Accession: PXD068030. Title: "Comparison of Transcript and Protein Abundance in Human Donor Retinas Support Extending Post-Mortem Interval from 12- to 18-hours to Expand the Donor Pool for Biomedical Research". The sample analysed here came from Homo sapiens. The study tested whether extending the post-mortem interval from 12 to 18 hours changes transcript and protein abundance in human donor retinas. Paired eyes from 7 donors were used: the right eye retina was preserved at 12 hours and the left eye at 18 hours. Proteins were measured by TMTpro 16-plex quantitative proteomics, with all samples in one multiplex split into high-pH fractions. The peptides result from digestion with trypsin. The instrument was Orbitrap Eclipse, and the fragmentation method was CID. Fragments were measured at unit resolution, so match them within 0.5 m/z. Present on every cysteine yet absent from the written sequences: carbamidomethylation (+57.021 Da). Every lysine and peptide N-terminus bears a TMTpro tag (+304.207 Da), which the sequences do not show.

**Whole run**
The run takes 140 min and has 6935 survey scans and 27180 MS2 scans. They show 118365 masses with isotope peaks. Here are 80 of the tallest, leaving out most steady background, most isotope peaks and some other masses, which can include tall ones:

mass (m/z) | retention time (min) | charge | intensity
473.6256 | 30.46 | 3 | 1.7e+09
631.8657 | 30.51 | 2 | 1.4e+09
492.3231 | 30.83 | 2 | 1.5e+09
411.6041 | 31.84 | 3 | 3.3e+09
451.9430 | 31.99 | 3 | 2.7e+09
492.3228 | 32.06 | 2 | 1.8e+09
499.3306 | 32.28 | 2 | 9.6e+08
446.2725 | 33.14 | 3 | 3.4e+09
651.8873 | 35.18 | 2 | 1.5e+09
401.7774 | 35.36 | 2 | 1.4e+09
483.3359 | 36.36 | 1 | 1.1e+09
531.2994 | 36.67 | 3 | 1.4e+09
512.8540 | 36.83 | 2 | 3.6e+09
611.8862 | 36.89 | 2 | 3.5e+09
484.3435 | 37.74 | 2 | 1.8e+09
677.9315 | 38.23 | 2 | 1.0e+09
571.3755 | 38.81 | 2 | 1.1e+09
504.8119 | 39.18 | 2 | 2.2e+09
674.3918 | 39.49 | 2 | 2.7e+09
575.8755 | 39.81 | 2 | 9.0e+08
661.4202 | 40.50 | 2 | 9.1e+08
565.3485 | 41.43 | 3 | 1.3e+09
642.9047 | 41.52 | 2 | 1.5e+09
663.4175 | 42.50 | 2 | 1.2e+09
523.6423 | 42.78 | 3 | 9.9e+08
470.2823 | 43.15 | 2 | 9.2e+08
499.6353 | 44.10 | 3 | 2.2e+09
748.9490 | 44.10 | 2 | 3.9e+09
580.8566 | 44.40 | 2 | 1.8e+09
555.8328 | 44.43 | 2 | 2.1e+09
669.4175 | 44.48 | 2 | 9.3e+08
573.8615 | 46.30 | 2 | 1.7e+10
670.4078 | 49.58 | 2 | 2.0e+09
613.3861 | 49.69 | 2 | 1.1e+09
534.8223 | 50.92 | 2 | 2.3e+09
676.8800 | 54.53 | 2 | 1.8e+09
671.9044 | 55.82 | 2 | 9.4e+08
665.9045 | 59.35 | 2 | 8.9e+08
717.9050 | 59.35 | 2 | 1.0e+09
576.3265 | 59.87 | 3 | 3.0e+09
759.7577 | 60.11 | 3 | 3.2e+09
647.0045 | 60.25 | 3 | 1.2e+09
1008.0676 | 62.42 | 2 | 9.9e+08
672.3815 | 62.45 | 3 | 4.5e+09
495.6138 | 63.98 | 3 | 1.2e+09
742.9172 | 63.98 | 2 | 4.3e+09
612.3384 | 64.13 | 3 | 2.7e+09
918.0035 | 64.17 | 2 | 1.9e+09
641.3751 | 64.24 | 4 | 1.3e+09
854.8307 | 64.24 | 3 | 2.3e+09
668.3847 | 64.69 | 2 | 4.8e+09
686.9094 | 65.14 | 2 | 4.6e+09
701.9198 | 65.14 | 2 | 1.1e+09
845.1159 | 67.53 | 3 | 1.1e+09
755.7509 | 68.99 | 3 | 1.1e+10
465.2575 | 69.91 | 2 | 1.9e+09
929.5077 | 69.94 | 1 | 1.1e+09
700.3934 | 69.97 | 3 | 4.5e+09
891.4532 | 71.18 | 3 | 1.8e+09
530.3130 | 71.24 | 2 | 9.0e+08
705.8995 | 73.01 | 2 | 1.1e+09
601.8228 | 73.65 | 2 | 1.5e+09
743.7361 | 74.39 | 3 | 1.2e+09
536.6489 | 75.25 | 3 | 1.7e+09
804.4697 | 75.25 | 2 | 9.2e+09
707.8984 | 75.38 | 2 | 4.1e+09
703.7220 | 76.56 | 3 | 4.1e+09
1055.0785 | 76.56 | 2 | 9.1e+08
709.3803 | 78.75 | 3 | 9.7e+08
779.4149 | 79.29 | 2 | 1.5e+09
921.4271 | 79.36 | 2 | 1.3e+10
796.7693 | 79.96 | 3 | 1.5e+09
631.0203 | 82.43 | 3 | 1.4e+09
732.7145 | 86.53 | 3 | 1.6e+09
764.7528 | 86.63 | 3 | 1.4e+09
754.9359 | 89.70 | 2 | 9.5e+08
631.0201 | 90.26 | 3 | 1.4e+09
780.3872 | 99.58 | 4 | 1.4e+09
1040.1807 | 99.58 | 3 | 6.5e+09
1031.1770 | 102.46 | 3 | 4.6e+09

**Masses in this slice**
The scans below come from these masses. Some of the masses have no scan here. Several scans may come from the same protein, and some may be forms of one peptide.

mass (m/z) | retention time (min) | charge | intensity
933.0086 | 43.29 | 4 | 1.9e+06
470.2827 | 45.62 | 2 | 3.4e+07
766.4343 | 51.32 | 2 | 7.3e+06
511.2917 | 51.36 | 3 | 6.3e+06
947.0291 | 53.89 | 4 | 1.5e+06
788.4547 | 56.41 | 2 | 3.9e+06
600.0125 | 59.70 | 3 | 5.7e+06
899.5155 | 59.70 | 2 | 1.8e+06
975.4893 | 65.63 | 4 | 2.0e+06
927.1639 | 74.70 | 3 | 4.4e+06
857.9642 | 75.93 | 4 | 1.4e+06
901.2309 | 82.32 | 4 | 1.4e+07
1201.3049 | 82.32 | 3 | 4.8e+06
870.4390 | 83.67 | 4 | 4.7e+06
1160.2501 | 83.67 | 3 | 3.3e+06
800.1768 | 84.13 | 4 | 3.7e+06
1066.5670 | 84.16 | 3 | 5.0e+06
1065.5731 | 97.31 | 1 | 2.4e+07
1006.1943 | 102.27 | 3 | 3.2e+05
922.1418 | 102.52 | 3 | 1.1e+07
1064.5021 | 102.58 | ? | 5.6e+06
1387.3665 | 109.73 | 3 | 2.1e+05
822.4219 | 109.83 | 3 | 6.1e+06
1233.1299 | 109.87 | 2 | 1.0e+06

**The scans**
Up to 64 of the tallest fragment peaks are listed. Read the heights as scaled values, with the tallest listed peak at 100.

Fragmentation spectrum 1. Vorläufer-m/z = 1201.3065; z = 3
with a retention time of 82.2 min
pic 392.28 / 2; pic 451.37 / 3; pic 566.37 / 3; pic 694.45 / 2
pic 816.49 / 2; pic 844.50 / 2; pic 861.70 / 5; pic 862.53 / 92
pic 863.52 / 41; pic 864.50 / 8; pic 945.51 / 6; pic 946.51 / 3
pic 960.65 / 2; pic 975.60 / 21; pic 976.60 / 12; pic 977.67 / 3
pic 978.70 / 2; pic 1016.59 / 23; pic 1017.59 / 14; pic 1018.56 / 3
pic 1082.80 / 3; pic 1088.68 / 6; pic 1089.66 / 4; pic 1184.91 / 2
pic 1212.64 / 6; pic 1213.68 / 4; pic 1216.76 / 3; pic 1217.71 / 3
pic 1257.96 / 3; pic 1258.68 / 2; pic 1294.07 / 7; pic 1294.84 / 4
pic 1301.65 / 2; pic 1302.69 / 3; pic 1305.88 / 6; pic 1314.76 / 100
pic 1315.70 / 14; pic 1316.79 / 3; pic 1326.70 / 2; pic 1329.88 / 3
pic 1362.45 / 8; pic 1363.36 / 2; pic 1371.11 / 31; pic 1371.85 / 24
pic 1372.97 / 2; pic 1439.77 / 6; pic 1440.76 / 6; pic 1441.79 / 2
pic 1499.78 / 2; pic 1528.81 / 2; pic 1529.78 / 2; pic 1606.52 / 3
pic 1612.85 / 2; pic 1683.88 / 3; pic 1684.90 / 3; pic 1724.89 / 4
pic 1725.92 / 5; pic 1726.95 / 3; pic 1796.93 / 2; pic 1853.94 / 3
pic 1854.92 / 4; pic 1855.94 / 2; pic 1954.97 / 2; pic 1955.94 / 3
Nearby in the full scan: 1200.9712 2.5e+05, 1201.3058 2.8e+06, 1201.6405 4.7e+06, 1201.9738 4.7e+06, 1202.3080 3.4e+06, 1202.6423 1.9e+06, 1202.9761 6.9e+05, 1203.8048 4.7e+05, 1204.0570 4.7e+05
First choice: SPQAQEAPVNIDEGLTGCTIQLLPAQDK (high, 99%)
Source protein: Microtubule-associated protein 1A (MAP1A, P78559)
Peak annotations: b(1) at 392.28, y(1) at 451.37, y(2) at 566.37, y(3) at 694.45, b(5) at 816.49, y(5) at 862.53, y(5) isotope at 863.52, b(6) at 945.51, b(6) isotope at 946.51, y(6) at 975.60, y(6) isotope at 976.60, b(7) at 1016.59, b(7) isotope at 1017.59, y(7) at 1088.68, y(7) isotope at 1089.66, b(9) at 1212.64, b(9) isotope at 1213.68, y(8) at 1216.76, y(8) isotope at 1217.71, b(10) at 1326.70, y(9) at 1329.88, b(23)^2+ at 1371.11, b(11) at 1439.77, b(11) isotope at 1440.76, b(13) at 1683.88, b(13) isotope at 1684.90, b(15) at 1853.94, b(16) at 1954.97

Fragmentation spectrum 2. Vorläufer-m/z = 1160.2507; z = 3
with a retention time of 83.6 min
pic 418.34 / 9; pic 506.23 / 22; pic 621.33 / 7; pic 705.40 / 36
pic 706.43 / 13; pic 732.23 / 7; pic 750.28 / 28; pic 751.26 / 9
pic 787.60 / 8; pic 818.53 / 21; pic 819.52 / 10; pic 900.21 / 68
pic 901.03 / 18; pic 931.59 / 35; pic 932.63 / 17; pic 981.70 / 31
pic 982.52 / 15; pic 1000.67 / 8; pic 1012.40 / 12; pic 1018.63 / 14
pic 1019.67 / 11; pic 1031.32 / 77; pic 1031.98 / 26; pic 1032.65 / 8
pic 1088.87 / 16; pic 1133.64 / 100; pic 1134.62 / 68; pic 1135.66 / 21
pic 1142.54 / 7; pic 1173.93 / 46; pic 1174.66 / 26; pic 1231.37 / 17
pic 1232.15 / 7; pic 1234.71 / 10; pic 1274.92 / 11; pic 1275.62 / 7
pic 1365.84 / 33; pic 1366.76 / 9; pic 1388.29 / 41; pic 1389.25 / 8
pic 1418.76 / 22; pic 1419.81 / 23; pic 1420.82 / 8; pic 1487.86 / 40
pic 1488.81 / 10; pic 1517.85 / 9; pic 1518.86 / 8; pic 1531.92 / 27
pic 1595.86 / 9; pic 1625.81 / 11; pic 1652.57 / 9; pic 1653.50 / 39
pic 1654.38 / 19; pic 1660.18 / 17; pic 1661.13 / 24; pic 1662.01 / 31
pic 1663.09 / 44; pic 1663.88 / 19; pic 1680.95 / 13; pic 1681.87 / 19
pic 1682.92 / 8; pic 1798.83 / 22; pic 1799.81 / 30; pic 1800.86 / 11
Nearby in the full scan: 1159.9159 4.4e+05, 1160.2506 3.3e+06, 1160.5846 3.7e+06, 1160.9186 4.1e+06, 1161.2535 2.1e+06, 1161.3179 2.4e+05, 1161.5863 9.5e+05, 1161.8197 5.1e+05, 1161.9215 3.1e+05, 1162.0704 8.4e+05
First choice: ITADLLSN[Deamidated]GIDVYPQKEFDEDSEDR (fairly high, 95%)
Source protein: Septin-9 (SEPTIN9, Q9UHD8)
Peak annotations: b(1) at 418.34, y(4) at 506.23, y(5) at 621.33, b(4) at 705.40, b(4) isotope at 706.43, y(6)-18 at 732.23, y(6) at 750.28, y(6) isotope at 751.26, y(10)^2+ at 787.60, b(5) at 818.53, b(5) isotope at 819.52, y(12)^2+ at 900.21, b(6) at 931.59, b(6) isotope at 932.63, y(13)^2+ at 981.70, b(7)-18 at 1000.67, y(8) at 1012.40, b(7) at 1018.63, b(7) isotope at 1019.67, y(14)^2+ at 1031.32, y(15)^2+ at 1088.87, b(8) at 1133.64, b(8) isotope at 1134.62, y(17)^2+ at 1173.93, y(18)^2+ at 1231.37, y(19)^2+ at 1274.92, b(11) at 1418.76, b(11) isotope at 1419.81, b(12) at 1517.85, b(12) isotope at 1518.86, b(13) at 1680.95, y(12) at 1798.83, y(12) isotope at 1799.81

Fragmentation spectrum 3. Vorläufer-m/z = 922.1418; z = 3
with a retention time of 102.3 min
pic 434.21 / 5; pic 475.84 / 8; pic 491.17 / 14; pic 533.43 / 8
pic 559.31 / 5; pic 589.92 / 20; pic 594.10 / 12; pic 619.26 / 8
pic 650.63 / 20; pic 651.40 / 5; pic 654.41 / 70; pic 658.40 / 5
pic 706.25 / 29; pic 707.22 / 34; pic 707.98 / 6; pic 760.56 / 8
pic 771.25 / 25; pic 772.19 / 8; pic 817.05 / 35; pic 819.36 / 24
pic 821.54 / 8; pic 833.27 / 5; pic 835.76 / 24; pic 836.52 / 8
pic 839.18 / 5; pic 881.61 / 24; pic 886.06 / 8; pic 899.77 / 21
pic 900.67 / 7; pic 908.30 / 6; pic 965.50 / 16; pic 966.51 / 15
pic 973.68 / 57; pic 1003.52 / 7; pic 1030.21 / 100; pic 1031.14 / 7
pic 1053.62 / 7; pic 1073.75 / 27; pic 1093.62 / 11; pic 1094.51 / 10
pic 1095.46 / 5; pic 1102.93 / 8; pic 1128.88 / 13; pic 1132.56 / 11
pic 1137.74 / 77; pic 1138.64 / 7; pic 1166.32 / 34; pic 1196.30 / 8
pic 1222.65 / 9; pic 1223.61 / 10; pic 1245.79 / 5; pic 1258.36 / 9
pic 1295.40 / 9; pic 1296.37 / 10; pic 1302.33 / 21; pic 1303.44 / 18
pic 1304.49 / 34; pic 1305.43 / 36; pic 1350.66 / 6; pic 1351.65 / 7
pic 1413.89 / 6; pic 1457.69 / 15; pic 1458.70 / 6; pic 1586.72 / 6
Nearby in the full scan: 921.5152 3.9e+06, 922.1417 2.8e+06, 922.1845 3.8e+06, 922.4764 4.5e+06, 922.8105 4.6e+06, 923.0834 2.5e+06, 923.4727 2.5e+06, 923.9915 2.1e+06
First choice: RFQTIDIEPDIEALLSQGPSCA (high, 99%)
Source protein: Glutathione peroxidase 1 (GPX1, P07203)
Peak annotations: y(4) at 434.21, b(5)^2+ at 475.84, y(5) at 491.17, b(6)^2+ at 533.43, b(7)^2+ at 589.92, y(6) at 619.26, b(8)^2+ at 654.41, y(7) at 706.25, b(10)^2+ at 760.56, b(11)^2+ at 817.05, y(8) at 819.36, b(12)^2+ at 881.61, b(14)^2+ at 973.68, y(10) at 1003.52, b(15)^2+ at 1030.21, b(16)^2+ at 1073.75, b(17)-18^2+ at 1128.88, y(11) at 1132.56, b(17)^2+ at 1137.74, b(18)^2+ at 1166.32, y(12) at 1245.79, b(20)^2+ at 1258.36, y(14) at 1457.69, y(14) isotope at 1458.70, y(15) at 1586.72

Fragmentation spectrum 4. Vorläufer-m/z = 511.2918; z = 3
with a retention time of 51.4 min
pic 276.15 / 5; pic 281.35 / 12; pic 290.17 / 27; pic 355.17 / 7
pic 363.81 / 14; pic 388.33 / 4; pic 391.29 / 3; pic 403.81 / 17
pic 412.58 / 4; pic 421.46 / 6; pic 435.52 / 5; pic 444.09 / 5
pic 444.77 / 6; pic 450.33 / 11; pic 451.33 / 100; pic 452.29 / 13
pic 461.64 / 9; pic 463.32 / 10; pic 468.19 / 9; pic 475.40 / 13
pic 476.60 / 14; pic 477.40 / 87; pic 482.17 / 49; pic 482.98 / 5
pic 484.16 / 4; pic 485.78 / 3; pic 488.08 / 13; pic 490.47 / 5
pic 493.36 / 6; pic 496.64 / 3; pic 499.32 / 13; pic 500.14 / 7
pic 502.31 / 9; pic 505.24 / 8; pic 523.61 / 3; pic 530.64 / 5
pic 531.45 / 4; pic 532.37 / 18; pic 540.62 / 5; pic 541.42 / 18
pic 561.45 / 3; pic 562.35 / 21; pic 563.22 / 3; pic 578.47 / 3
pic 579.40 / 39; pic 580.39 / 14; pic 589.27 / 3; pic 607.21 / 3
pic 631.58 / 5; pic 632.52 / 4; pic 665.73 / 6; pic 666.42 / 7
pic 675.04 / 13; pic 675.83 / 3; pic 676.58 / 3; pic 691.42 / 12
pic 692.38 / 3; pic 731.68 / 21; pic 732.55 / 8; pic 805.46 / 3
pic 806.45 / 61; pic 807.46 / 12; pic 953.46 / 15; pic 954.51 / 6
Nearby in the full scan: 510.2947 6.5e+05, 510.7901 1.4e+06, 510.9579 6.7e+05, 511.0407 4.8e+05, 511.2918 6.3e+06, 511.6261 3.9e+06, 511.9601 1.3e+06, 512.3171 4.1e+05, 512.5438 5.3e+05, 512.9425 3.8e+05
First choice: GLSEDFQK (high, 99%)
Source protein: Neurochondrin (NCDN, Q9UBB6)
Peak annotations: y(2)^2+ at 290.17, y(3)^2+ at 363.81, b(5)^2+ at 403.81, y(4)^2+ at 421.46, y(1) at 451.33, y(1) isotope at 452.29, b(2) at 475.40, b(6)^2+ at 477.40, y(5)^2+ at 485.78, b(7)-18^2+ at 532.37, b(7)^2+ at 541.42, b(3) at 562.35, b(3) isotope at 563.22, y(2) at 579.40, y(2) isotope at 580.39, b(4) at 691.42, b(4) isotope at 692.38, b(5) at 806.45, b(5) isotope at 807.46, b(6) at 953.46, b(6) isotope at 954.51

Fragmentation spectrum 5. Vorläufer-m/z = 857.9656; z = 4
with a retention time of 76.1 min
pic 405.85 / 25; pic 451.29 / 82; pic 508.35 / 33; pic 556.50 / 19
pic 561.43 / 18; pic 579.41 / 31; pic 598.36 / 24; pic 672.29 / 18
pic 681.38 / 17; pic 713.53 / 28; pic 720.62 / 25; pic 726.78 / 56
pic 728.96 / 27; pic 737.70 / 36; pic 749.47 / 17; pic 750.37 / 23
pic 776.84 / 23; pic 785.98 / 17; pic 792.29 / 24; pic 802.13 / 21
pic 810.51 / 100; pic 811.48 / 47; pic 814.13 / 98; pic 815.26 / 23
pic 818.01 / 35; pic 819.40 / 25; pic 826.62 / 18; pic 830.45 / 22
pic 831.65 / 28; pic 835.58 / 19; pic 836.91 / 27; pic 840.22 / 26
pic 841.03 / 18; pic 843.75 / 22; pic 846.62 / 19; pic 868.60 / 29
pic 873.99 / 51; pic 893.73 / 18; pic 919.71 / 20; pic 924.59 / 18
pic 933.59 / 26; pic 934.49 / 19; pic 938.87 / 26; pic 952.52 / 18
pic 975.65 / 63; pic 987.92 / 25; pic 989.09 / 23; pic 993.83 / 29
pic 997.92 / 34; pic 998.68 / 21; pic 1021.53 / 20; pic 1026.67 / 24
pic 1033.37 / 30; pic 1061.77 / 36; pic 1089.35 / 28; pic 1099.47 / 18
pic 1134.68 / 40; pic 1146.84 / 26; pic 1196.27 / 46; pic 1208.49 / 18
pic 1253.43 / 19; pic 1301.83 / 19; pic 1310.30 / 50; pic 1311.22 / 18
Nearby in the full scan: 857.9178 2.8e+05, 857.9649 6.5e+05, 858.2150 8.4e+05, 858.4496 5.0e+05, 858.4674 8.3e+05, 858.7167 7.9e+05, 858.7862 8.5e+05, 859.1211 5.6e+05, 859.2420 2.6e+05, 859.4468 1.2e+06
First choice: no confident match

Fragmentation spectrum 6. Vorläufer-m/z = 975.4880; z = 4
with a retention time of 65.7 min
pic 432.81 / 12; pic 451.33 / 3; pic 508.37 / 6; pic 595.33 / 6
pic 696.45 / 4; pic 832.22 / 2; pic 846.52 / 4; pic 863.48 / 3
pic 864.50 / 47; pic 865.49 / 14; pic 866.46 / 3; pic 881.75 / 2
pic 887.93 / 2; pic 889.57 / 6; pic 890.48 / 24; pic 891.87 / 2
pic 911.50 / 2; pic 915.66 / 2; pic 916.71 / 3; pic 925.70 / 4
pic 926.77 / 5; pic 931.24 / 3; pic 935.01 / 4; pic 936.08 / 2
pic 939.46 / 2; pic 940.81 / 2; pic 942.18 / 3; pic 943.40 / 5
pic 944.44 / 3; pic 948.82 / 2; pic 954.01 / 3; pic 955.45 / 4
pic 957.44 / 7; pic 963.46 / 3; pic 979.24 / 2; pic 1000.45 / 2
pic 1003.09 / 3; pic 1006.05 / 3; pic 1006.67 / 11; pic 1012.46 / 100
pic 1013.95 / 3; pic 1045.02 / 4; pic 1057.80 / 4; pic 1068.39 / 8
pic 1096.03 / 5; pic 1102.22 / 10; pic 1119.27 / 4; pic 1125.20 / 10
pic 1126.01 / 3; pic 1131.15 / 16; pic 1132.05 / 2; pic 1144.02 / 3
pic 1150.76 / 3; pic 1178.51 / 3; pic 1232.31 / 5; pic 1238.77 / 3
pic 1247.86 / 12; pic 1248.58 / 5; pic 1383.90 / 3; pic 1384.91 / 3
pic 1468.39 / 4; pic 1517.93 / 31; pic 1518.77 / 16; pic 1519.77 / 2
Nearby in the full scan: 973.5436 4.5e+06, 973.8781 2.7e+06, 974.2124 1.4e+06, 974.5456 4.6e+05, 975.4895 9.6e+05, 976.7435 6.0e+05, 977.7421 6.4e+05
First choice: FHTSTYDLPGPEGAGPFEASQPADSAVPATSGK with an M+1 precursor (very low, 35%) or FHTSTYDLPGPEGAGPFEASQ[Deamidated]PADSAVPATSGK (very low, 35%) or something else (very low, 30%)
The extra dalton could be deamidation or an isotope peak.
Source protein: Microtubule-associated protein 1A (MAP1A, P78559), if the peptide is right
Peak annotations under the best match: y(6)^2+ at 432.81, y(1) at 451.33, y(2) at 508.37, y(3) at 595.33, y(4) at 696.45, y(6) at 864.50, y(6) isotope at 865.49, y(7) at 963.46, y(21)^2+ at 1125.20, b(19)-18^2+ at 1131.15, b(21)^2+ at 1247.86, b(26)^2+ at 1468.39, b(27)^2+ at 1517.93

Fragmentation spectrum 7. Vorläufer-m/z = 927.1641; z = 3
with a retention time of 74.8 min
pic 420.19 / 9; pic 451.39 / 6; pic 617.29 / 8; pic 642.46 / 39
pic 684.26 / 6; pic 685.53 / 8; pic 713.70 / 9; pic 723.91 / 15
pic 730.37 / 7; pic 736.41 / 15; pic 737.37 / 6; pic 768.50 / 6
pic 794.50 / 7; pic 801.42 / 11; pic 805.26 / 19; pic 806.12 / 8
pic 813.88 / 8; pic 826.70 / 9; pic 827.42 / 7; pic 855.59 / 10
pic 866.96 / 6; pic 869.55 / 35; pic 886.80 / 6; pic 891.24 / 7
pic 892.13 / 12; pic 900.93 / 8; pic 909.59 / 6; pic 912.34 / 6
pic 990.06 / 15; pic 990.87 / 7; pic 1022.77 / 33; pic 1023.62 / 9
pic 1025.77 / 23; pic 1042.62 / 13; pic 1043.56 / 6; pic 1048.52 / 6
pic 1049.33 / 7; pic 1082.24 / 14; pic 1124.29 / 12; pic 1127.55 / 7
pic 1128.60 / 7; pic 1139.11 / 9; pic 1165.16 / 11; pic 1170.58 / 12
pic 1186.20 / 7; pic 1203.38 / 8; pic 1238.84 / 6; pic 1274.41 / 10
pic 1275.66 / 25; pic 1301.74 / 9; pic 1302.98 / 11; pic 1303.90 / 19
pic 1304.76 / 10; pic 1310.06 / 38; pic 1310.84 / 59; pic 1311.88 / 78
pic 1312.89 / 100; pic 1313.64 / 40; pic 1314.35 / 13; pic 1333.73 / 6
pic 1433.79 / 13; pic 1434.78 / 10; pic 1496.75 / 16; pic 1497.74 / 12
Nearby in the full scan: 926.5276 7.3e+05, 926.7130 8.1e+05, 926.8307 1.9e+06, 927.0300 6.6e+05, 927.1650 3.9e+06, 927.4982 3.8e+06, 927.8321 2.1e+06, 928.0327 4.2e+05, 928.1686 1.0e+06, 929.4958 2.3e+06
First choice: SQTDKDYYQLQAILEAER (high, 99%)
Source protein: Rho-associated protein kinase 1 (ROCK1, Q13464)
Peak annotations: y(5) at 617.29, b(6)^2+ at 642.46, b(7)^2+ at 723.91, y(6) at 730.37, b(4) at 736.41, b(4) isotope at 737.37, y(7) at 801.42, b(9)^2+ at 869.55, b(11)^2+ at 990.06, y(14)^2+ at 1022.77, b(12)^2+ at 1025.77, y(9) at 1042.62, y(9) isotope at 1043.56, b(13)^2+ at 1082.24, b(14)^2+ at 1139.11, y(10) at 1170.58, b(15)^2+ at 1203.38, b(16)^2+ at 1238.84, y(11) at 1333.73, y(12) at 1496.75, y(12) isotope at 1497.74

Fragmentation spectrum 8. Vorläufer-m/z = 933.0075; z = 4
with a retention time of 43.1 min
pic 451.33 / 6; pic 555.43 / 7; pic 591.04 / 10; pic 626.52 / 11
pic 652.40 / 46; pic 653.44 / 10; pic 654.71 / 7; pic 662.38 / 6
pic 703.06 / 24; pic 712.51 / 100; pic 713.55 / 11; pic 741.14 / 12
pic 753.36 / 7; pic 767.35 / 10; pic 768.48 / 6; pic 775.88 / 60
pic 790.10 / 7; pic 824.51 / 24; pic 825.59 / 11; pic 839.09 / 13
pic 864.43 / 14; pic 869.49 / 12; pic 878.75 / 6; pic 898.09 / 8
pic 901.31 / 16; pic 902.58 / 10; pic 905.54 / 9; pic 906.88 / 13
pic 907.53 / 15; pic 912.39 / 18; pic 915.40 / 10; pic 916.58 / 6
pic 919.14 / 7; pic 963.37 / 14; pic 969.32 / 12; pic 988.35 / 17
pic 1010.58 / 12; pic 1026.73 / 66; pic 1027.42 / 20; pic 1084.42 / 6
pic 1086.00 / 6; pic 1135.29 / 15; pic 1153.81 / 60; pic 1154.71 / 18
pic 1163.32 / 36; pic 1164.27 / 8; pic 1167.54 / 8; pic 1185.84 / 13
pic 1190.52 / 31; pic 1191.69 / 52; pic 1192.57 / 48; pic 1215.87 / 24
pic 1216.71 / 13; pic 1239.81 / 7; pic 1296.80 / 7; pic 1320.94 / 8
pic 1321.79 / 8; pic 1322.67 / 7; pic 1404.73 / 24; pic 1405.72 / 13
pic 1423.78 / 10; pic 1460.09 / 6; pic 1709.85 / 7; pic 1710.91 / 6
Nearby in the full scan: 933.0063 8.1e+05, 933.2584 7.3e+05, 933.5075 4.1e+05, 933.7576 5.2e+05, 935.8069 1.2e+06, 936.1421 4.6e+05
First choice: GGKEEAAGDGPVSEKPPAESVGN[Deamidated]GGSK (high, 98%)
Source protein: OTU domain-containing protein 7B (OTUD7B, Q6GQQ9)
Peak annotations: y(1) at 451.33, b(5)^2+ at 555.43, b(6)^2+ at 591.04, b(7)^2+ at 626.52, y(4) at 652.40, y(4) isotope at 653.44, y(12)^2+ at 703.06, b(9)^2+ at 712.51, b(10)^2+ at 741.14, y(5) at 767.35, y(5) isotope at 768.48, b(15)^3+ at 775.88, y(6) at 824.51, y(6) isotope at 825.59, b(12)^2+ at 839.09, b(18)^3+ at 864.43, y(7)-18 at 905.54, b(19)^3+ at 907.53, y(13)^2+ at 919.14, b(21)^3+ at 969.32, b(22)^3+ at 988.35, y(8) at 1010.58, y(15)^2+ at 1027.42, y(18)^2+ at 1153.81, b(15)^2+ at 1163.32, y(20)^2+ at 1239.81, y(12) at 1404.73, b(9) at 1423.78

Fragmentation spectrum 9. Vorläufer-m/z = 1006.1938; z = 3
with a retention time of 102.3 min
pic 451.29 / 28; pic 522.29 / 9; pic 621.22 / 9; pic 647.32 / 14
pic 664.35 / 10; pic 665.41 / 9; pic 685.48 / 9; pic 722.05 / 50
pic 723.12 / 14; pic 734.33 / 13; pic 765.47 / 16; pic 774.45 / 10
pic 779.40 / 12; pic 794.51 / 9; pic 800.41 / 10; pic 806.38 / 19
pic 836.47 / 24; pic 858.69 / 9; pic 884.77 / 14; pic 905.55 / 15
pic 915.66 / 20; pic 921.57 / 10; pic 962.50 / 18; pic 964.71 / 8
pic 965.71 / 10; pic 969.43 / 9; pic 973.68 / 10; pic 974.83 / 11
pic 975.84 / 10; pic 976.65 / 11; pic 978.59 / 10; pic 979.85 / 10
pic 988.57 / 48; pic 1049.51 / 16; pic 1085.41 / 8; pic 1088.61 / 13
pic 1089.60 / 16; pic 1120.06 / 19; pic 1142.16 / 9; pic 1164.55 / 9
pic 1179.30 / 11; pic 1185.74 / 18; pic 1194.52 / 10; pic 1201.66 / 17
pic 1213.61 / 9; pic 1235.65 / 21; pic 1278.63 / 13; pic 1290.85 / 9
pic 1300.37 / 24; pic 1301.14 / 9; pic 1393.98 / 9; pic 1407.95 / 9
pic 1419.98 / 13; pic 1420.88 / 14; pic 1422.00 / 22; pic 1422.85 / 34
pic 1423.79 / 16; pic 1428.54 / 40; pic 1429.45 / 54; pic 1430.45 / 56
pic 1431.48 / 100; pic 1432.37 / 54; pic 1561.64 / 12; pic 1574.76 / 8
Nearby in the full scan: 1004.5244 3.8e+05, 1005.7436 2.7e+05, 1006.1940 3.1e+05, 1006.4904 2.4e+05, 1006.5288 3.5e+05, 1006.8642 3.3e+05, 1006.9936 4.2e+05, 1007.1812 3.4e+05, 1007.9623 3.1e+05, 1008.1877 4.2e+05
First choice: LENLNEAIEEDIVQSVLRPTNCR (fairly high, 90%)
Source protein: Wings apart-like protein homolog (WAPL, Q7Z5K2)
Peak annotations: y(5) at 647.32, y(12)^2+ at 722.05, b(4) at 774.45, b(7) at 1088.61, b(18)^2+ at 1185.74, b(8) at 1201.66, y(10)-17 at 1213.61, y(21)^2+ at 1235.65, y(22)^2+ at 1300.37, b(22)^2+ at 1422.00, b(11) at 1574.76

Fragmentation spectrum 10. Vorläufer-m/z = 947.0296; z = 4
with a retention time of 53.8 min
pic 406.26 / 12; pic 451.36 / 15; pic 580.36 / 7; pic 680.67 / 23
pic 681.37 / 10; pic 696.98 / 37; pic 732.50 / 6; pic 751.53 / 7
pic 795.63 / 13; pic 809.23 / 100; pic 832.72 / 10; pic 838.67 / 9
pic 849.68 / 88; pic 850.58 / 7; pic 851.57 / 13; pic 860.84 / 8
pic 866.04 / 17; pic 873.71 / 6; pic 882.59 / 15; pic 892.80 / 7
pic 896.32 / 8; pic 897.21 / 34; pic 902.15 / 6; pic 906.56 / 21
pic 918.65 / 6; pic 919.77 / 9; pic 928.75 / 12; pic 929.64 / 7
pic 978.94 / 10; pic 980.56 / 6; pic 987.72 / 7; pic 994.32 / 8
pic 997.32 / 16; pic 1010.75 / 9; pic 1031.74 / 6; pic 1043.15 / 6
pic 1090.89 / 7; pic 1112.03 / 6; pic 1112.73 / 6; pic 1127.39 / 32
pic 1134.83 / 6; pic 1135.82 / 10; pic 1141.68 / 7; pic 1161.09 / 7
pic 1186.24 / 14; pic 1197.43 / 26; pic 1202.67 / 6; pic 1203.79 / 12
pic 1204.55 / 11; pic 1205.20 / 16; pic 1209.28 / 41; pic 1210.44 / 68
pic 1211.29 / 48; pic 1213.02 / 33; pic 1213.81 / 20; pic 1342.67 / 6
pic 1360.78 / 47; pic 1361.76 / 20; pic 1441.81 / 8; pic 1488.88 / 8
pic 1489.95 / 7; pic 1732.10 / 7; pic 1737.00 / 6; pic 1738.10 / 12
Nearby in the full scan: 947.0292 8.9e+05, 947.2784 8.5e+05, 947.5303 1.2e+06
First choice: TPGVGKEDAAEETVKPGPEEGTLEK (high, 99%)
Source protein: Microtubule-associated protein 1A (MAP1A, P78559)
Peak annotations: b(1) at 406.26, y(1) at 451.36, y(2) at 580.36, b(8)^2+ at 696.98, b(9)^2+ at 732.50, b(15)^3+ at 809.23, b(11)^2+ at 832.72, y(5) at 851.57, b(12)^2+ at 897.21, b(20)^3+ at 978.94, y(6) at 980.56, y(13)^2+ or b(14)^2+ at 997.32, b(22)^3+ at 1031.74, y(21)^3+ at 1043.15, y(24)^3+ at 1127.39, y(17)^2+ at 1197.43, b(15)^2+ at 1213.02, y(10)-18 at 1342.67, y(10) at 1360.78, y(10) isotope at 1361.76

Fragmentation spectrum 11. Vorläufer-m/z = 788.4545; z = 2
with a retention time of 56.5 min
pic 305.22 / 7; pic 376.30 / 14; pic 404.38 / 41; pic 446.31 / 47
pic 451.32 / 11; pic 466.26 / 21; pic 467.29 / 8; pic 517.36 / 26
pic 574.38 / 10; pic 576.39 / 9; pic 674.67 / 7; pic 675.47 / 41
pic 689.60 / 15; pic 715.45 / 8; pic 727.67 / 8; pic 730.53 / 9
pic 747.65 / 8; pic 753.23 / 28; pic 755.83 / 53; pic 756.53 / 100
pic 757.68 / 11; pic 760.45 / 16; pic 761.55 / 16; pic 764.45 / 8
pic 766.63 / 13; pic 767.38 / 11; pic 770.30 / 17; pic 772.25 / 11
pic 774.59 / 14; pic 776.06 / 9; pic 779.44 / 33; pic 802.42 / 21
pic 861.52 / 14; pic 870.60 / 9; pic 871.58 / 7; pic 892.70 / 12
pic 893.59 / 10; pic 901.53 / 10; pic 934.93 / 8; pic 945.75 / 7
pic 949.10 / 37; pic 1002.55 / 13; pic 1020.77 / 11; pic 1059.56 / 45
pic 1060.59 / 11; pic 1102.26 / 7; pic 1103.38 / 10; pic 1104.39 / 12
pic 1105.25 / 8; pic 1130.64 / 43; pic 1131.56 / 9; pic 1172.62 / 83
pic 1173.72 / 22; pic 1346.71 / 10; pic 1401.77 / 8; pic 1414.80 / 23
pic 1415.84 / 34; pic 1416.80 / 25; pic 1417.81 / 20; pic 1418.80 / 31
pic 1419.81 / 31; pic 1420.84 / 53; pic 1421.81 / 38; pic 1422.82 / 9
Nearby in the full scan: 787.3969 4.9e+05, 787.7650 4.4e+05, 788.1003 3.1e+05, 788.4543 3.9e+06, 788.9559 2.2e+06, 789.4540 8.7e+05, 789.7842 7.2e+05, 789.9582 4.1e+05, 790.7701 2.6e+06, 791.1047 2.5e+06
First choice: VLGTVSGPDSLAR (high, 99%)
Source protein: Visual system homeobox 2 (VSX2, P58304)
Peak annotations: a(1) at 376.30, b(1) at 404.38, y(4) at 446.31, y(9)^2+ at 451.32, b(2) at 517.36, b(3) at 574.38, b(4) at 675.47, y(7) at 715.45, b(5)-18 at 756.53, b(5)-18 isotope at 757.68, b(5) at 774.59, precursor-18^2+ at 779.44, y(8) at 802.42, b(6) at 861.52, y(9) at 901.53, y(10) at 1002.55, y(11) at 1059.56, y(11) isotope at 1060.59, b(9) at 1130.64, b(9) isotope at 1131.56, y(12) at 1172.62, y(12) isotope at 1173.72, b(12) at 1401.77

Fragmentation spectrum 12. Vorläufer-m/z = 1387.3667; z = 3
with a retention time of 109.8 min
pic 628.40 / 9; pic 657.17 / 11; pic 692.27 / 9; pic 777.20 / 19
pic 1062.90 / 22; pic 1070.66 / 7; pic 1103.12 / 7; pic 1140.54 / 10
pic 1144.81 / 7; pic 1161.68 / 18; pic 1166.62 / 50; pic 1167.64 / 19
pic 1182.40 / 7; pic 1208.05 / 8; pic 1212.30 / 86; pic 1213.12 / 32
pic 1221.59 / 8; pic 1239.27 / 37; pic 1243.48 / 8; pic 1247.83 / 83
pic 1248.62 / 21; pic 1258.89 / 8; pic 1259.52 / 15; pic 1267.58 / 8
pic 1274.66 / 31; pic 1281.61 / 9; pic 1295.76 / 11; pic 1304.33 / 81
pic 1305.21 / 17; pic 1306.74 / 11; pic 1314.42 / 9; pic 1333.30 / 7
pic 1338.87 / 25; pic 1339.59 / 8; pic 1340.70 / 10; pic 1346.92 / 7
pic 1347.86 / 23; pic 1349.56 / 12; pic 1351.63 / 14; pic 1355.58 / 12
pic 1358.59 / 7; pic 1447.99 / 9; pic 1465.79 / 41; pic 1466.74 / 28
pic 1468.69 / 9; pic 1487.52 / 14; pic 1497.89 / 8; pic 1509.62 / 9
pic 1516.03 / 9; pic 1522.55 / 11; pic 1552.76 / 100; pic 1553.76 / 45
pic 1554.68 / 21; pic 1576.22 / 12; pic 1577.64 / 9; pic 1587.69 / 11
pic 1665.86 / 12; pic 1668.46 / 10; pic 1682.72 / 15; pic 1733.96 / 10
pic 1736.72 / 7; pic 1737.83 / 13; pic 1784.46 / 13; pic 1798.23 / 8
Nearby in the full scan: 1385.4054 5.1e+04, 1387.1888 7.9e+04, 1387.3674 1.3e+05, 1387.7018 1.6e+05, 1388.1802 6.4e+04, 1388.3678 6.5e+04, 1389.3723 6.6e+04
First choice: TLYEEAEEANDLSQQVANLAISPTTPGPTWPGDALR with an M+1 precursor (fairly high, 90%)
Source protein: Neurochondrin (NCDN, Q9UBB6)
Peak annotations: y(6) at 628.40, y(15)^2+ at 777.20, b(7) at 1140.54, y(11) at 1166.62, y(11) isotope at 1167.64, b(19)^2+ at 1212.30, y(24)^2+ at 1239.27, b(20)^2+ at 1247.83, y(12) at 1267.58, y(25)^2+ at 1295.76, b(21)^2+ at 1304.33, b(22)-18^2+ at 1338.87, b(9) at 1340.70, b(22)^2+ at 1347.86, y(13)-17 at 1351.63, y(14) at 1465.79, y(14) isotope at 1466.74, y(15) at 1552.76, y(15) isotope at 1553.76, y(16) at 1665.86, b(12) at 1682.72, y(17) at 1736.72

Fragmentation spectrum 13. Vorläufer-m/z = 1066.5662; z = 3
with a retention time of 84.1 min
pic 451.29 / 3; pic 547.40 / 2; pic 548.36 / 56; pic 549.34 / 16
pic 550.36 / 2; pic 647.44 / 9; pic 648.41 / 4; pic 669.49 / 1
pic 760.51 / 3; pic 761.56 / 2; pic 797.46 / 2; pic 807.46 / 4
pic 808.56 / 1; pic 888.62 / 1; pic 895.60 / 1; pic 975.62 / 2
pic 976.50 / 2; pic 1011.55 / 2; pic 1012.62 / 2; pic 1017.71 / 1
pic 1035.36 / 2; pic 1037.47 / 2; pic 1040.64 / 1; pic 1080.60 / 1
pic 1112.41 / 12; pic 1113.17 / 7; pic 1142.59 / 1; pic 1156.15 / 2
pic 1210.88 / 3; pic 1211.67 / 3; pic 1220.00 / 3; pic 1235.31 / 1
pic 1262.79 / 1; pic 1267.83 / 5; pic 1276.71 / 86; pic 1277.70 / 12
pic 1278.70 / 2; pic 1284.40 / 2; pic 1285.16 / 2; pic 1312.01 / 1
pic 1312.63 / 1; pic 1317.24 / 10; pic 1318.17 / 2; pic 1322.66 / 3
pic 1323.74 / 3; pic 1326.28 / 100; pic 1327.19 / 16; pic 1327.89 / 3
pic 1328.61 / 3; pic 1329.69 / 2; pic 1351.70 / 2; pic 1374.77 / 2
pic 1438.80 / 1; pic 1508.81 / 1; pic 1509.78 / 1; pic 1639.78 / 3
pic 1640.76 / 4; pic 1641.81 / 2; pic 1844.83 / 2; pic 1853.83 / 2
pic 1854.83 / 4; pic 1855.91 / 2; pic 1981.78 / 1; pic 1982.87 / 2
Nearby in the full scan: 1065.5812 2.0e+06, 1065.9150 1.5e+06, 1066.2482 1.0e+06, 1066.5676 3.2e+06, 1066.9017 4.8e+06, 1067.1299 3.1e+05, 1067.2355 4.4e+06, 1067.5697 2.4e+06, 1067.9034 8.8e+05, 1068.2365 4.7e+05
First choice: TSQSVSGEEIDAMDVQQLSQIVPK (high, 99%)
Source protein: Calcium-transporting ATPase type 2C member 1 (ATP2C1, P98194)
Peak annotations: y(1) at 451.29, y(2) at 548.36, y(2) isotope at 549.34, y(3) at 647.44, y(3) isotope at 648.41, y(4) at 760.51, b(5) at 807.46, b(5) isotope at 808.56, y(6) at 975.62, y(6) isotope at 976.50, b(18)^2+ at 1112.41, b(10) at 1322.66, b(10) isotope at 1323.74, y(9)-17 at 1327.89, b(12) at 1508.81, b(12) isotope at 1509.78, b(13) at 1639.78, b(15) at 1853.83

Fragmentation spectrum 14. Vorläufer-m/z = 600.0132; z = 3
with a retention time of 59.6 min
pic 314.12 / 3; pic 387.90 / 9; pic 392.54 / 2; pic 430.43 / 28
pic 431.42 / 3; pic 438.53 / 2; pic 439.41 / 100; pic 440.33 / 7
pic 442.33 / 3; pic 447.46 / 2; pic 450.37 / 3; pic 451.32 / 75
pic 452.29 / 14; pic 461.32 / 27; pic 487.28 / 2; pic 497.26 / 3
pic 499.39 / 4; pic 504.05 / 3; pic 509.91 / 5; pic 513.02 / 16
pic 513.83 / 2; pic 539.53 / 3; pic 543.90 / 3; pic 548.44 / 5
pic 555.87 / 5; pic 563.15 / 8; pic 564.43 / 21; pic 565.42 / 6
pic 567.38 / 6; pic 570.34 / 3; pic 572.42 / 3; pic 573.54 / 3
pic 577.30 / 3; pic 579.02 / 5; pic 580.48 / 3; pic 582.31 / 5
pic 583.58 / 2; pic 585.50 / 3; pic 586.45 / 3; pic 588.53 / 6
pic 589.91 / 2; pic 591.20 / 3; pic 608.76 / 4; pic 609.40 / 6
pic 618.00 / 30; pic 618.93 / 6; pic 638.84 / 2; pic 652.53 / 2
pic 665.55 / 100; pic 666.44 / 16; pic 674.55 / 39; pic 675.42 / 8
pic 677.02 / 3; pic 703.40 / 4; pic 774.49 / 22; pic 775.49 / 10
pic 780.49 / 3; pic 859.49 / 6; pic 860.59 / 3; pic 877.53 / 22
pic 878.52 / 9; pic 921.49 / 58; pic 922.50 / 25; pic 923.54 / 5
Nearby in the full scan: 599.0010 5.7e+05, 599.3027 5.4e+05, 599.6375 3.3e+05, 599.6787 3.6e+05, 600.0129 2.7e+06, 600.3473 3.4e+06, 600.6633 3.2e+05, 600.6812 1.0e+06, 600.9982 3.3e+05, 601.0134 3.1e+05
First choice: ETPAAFPDTIK (high, 99%)
Source protein: Neurobeachin (NBEA, Q8NFP9)
Peak annotations: b(5)^2+ at 387.90, y(5)-18^2+ at 430.43, y(5)^2+ at 439.41, y(1) at 451.32, y(1) isotope at 452.29, b(6)^2+ at 461.32, y(6)^2+ at 513.02, y(7)^2+ at 548.44, y(2) at 564.43, y(2) isotope at 565.42, b(9)^2+ at 618.00, y(3) at 665.55, y(3) isotope at 666.44, b(10)^2+ at 674.55, b(4) at 703.40, b(5) at 774.49, b(5) isotope at 775.49, y(4) at 780.49, y(5) at 877.53, y(5) isotope at 878.52, b(6) at 921.49, b(6) isotope at 922.50

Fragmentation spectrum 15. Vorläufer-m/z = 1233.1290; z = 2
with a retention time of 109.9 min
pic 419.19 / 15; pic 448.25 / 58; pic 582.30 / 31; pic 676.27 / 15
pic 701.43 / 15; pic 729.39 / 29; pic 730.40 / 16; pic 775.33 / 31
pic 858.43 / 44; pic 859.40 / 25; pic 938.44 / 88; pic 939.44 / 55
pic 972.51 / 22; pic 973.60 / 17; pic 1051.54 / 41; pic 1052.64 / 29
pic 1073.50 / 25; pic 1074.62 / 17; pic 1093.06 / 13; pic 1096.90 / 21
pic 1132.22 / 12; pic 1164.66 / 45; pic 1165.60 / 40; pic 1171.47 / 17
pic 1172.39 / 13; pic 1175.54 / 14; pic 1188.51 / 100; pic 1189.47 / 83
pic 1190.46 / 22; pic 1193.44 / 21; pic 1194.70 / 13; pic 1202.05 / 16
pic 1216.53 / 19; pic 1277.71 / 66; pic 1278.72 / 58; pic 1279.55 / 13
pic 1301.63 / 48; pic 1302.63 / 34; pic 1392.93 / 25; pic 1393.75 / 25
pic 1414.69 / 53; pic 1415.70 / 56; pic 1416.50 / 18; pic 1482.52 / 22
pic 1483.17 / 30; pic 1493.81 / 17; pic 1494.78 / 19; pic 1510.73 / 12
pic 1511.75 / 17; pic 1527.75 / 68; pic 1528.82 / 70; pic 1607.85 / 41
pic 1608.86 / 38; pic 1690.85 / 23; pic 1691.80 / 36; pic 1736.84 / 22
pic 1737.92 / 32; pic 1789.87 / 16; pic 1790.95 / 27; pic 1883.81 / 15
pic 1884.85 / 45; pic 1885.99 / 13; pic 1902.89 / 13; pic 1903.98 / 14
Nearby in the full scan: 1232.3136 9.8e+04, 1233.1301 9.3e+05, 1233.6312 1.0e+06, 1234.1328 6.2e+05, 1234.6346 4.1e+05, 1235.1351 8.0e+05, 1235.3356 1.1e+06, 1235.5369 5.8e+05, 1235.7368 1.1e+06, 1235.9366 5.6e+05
First choice: NYFENTDILIYVIDSADR (high, 99%)
Source protein: ADP-ribosylation factor-like protein 3 (ARL3, P36405)
Peak annotations: b(1) at 419.19, y(4) at 448.25, b(2) at 582.30, y(6) at 676.27, a(3) at 701.43, b(3) at 729.39, b(3) isotope at 730.40, y(7) at 775.33, b(4) at 858.43, b(4) isotope at 859.40, y(8) at 938.44, y(8) isotope at 939.44, b(5) at 972.51, b(5) isotope at 973.60, y(9) at 1051.54, y(9) isotope at 1052.64, b(6) at 1073.50, b(6) isotope at 1074.62, y(10) at 1164.66, y(10) isotope at 1165.60, b(7)-17 at 1171.47, b(7)-17 isotope at 1172.39, b(7) at 1188.51, b(7) isotope at 1189.47, y(11) at 1277.71, y(11) isotope at 1278.72, b(8) at 1301.63, b(8) isotope at 1302.63, y(12) at 1392.93, y(12) isotope at 1393.75, b(9) at 1414.69, b(9) isotope at 1415.70, y(13) at 1493.81, y(13) isotope at 1494.78, b(10)-17 at 1510.73, b(10) at 1527.75, b(10) isotope at 1528.82, y(14) at 1607.85, y(14) isotope at 1608.86, b(11) at 1690.85, y(15) at 1736.84, b(12) at 1789.87, y(16) at 1883.81, b(13) at 1902.89, b(13) isotope at 1903.98

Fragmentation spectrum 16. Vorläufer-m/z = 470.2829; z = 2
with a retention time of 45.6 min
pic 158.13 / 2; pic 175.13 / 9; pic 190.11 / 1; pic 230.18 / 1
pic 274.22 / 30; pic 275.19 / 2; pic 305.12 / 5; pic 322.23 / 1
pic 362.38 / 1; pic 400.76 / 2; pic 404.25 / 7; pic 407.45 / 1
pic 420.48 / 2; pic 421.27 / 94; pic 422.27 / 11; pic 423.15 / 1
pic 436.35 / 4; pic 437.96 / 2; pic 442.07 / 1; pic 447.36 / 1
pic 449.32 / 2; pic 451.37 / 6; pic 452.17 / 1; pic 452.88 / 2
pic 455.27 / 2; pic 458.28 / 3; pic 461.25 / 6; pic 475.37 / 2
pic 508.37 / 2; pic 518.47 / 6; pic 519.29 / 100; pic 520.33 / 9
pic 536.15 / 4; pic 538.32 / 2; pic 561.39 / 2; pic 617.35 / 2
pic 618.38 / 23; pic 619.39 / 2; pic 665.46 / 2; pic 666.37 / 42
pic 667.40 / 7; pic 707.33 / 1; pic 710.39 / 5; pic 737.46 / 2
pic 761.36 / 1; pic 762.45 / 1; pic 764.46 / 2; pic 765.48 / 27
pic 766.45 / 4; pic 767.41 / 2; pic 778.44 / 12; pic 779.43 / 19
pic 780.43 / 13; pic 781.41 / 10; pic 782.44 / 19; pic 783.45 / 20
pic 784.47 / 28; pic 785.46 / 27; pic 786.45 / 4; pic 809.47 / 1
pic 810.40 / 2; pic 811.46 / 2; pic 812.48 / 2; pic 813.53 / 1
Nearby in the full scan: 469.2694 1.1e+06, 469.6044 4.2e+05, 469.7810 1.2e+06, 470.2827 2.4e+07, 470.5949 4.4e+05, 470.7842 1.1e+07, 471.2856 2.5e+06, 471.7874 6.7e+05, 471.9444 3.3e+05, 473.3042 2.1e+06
First choice: not identified

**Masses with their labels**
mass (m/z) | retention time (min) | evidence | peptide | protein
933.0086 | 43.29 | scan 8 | GGKEEAAGDGPVSEKPPAESVGN[Deamidated]GGSK | OTUD7B
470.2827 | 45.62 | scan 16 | unlabelled | -
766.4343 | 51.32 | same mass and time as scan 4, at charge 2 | GLSEDFQK | NCDN
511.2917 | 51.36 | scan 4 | GLSEDFQK | NCDN
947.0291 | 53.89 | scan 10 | TPGVGKEDAAEETVKPGPEEGTLEK | MAP1A
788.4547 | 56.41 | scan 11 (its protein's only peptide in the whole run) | VLGTVSGPDSLAR | VSX2 (rests on one peptide)
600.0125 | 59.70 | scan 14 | ETPAAFPDTIK | NBEA
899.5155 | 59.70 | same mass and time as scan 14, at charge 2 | ETPAAFPDTIK | NBEA
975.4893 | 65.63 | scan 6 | FHTSTYDLPGPEGAGPFEASQPADSAVPATSGK with an M+1 precursor (only a guess) | MAP1A, if the peptide is right
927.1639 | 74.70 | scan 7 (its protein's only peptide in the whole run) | SQTDKDYYQLQAILEAER | ROCK1 (rests on one peptide)
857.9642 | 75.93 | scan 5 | unlabelled | -
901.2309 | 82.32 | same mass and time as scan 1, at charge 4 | SPQAQEAPVNIDEGLTGCTIQLLPAQDK | MAP1A
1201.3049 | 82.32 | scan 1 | SPQAQEAPVNIDEGLTGCTIQLLPAQDK | MAP1A
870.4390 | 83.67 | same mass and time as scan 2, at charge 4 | ITADLLSN[Deamidated]GIDVYPQKEFDEDSEDR | SEPTIN9
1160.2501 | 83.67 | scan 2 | ITADLLSN[Deamidated]GIDVYPQKEFDEDSEDR | SEPTIN9
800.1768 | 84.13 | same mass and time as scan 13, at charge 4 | TSQSVSGEEIDAMDVQQLSQIVPK | ATP2C1
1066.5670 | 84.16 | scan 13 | TSQSVSGEEIDAMDVQQLSQIVPK | ATP2C1
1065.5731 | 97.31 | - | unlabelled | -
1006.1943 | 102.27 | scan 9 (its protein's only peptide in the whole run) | LENLNEAIEEDIVQSVLRPTNCR | WAPL (rests on one peptide)
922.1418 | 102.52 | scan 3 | RFQTIDIEPDIEALLSQGPSCA | GPX1
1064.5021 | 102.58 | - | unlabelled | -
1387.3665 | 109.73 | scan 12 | TLYEEAEEANDLSQQVANLAISPTTPGPTWPGDALR with an M+1 precursor | NCDN
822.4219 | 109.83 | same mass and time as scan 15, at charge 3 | NYFENTDILIYVIDSADR | ARL3
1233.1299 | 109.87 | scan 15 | NYFENTDILIYVIDSADR | ARL3

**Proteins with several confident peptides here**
- Scans 1 and 10: 2 peptides of Microtubule-associated protein 1A (MAP1A, P78559). These scans cover residues 1036-1060 and 1069-1096 of its 2803 residues. Scan 6 may belong here too.
- Scans 4 and 12: 2 peptides of Neurochondrin (NCDN, Q9UBB6). These scans cover residues 224-231 and 427-462 of its 729 residues.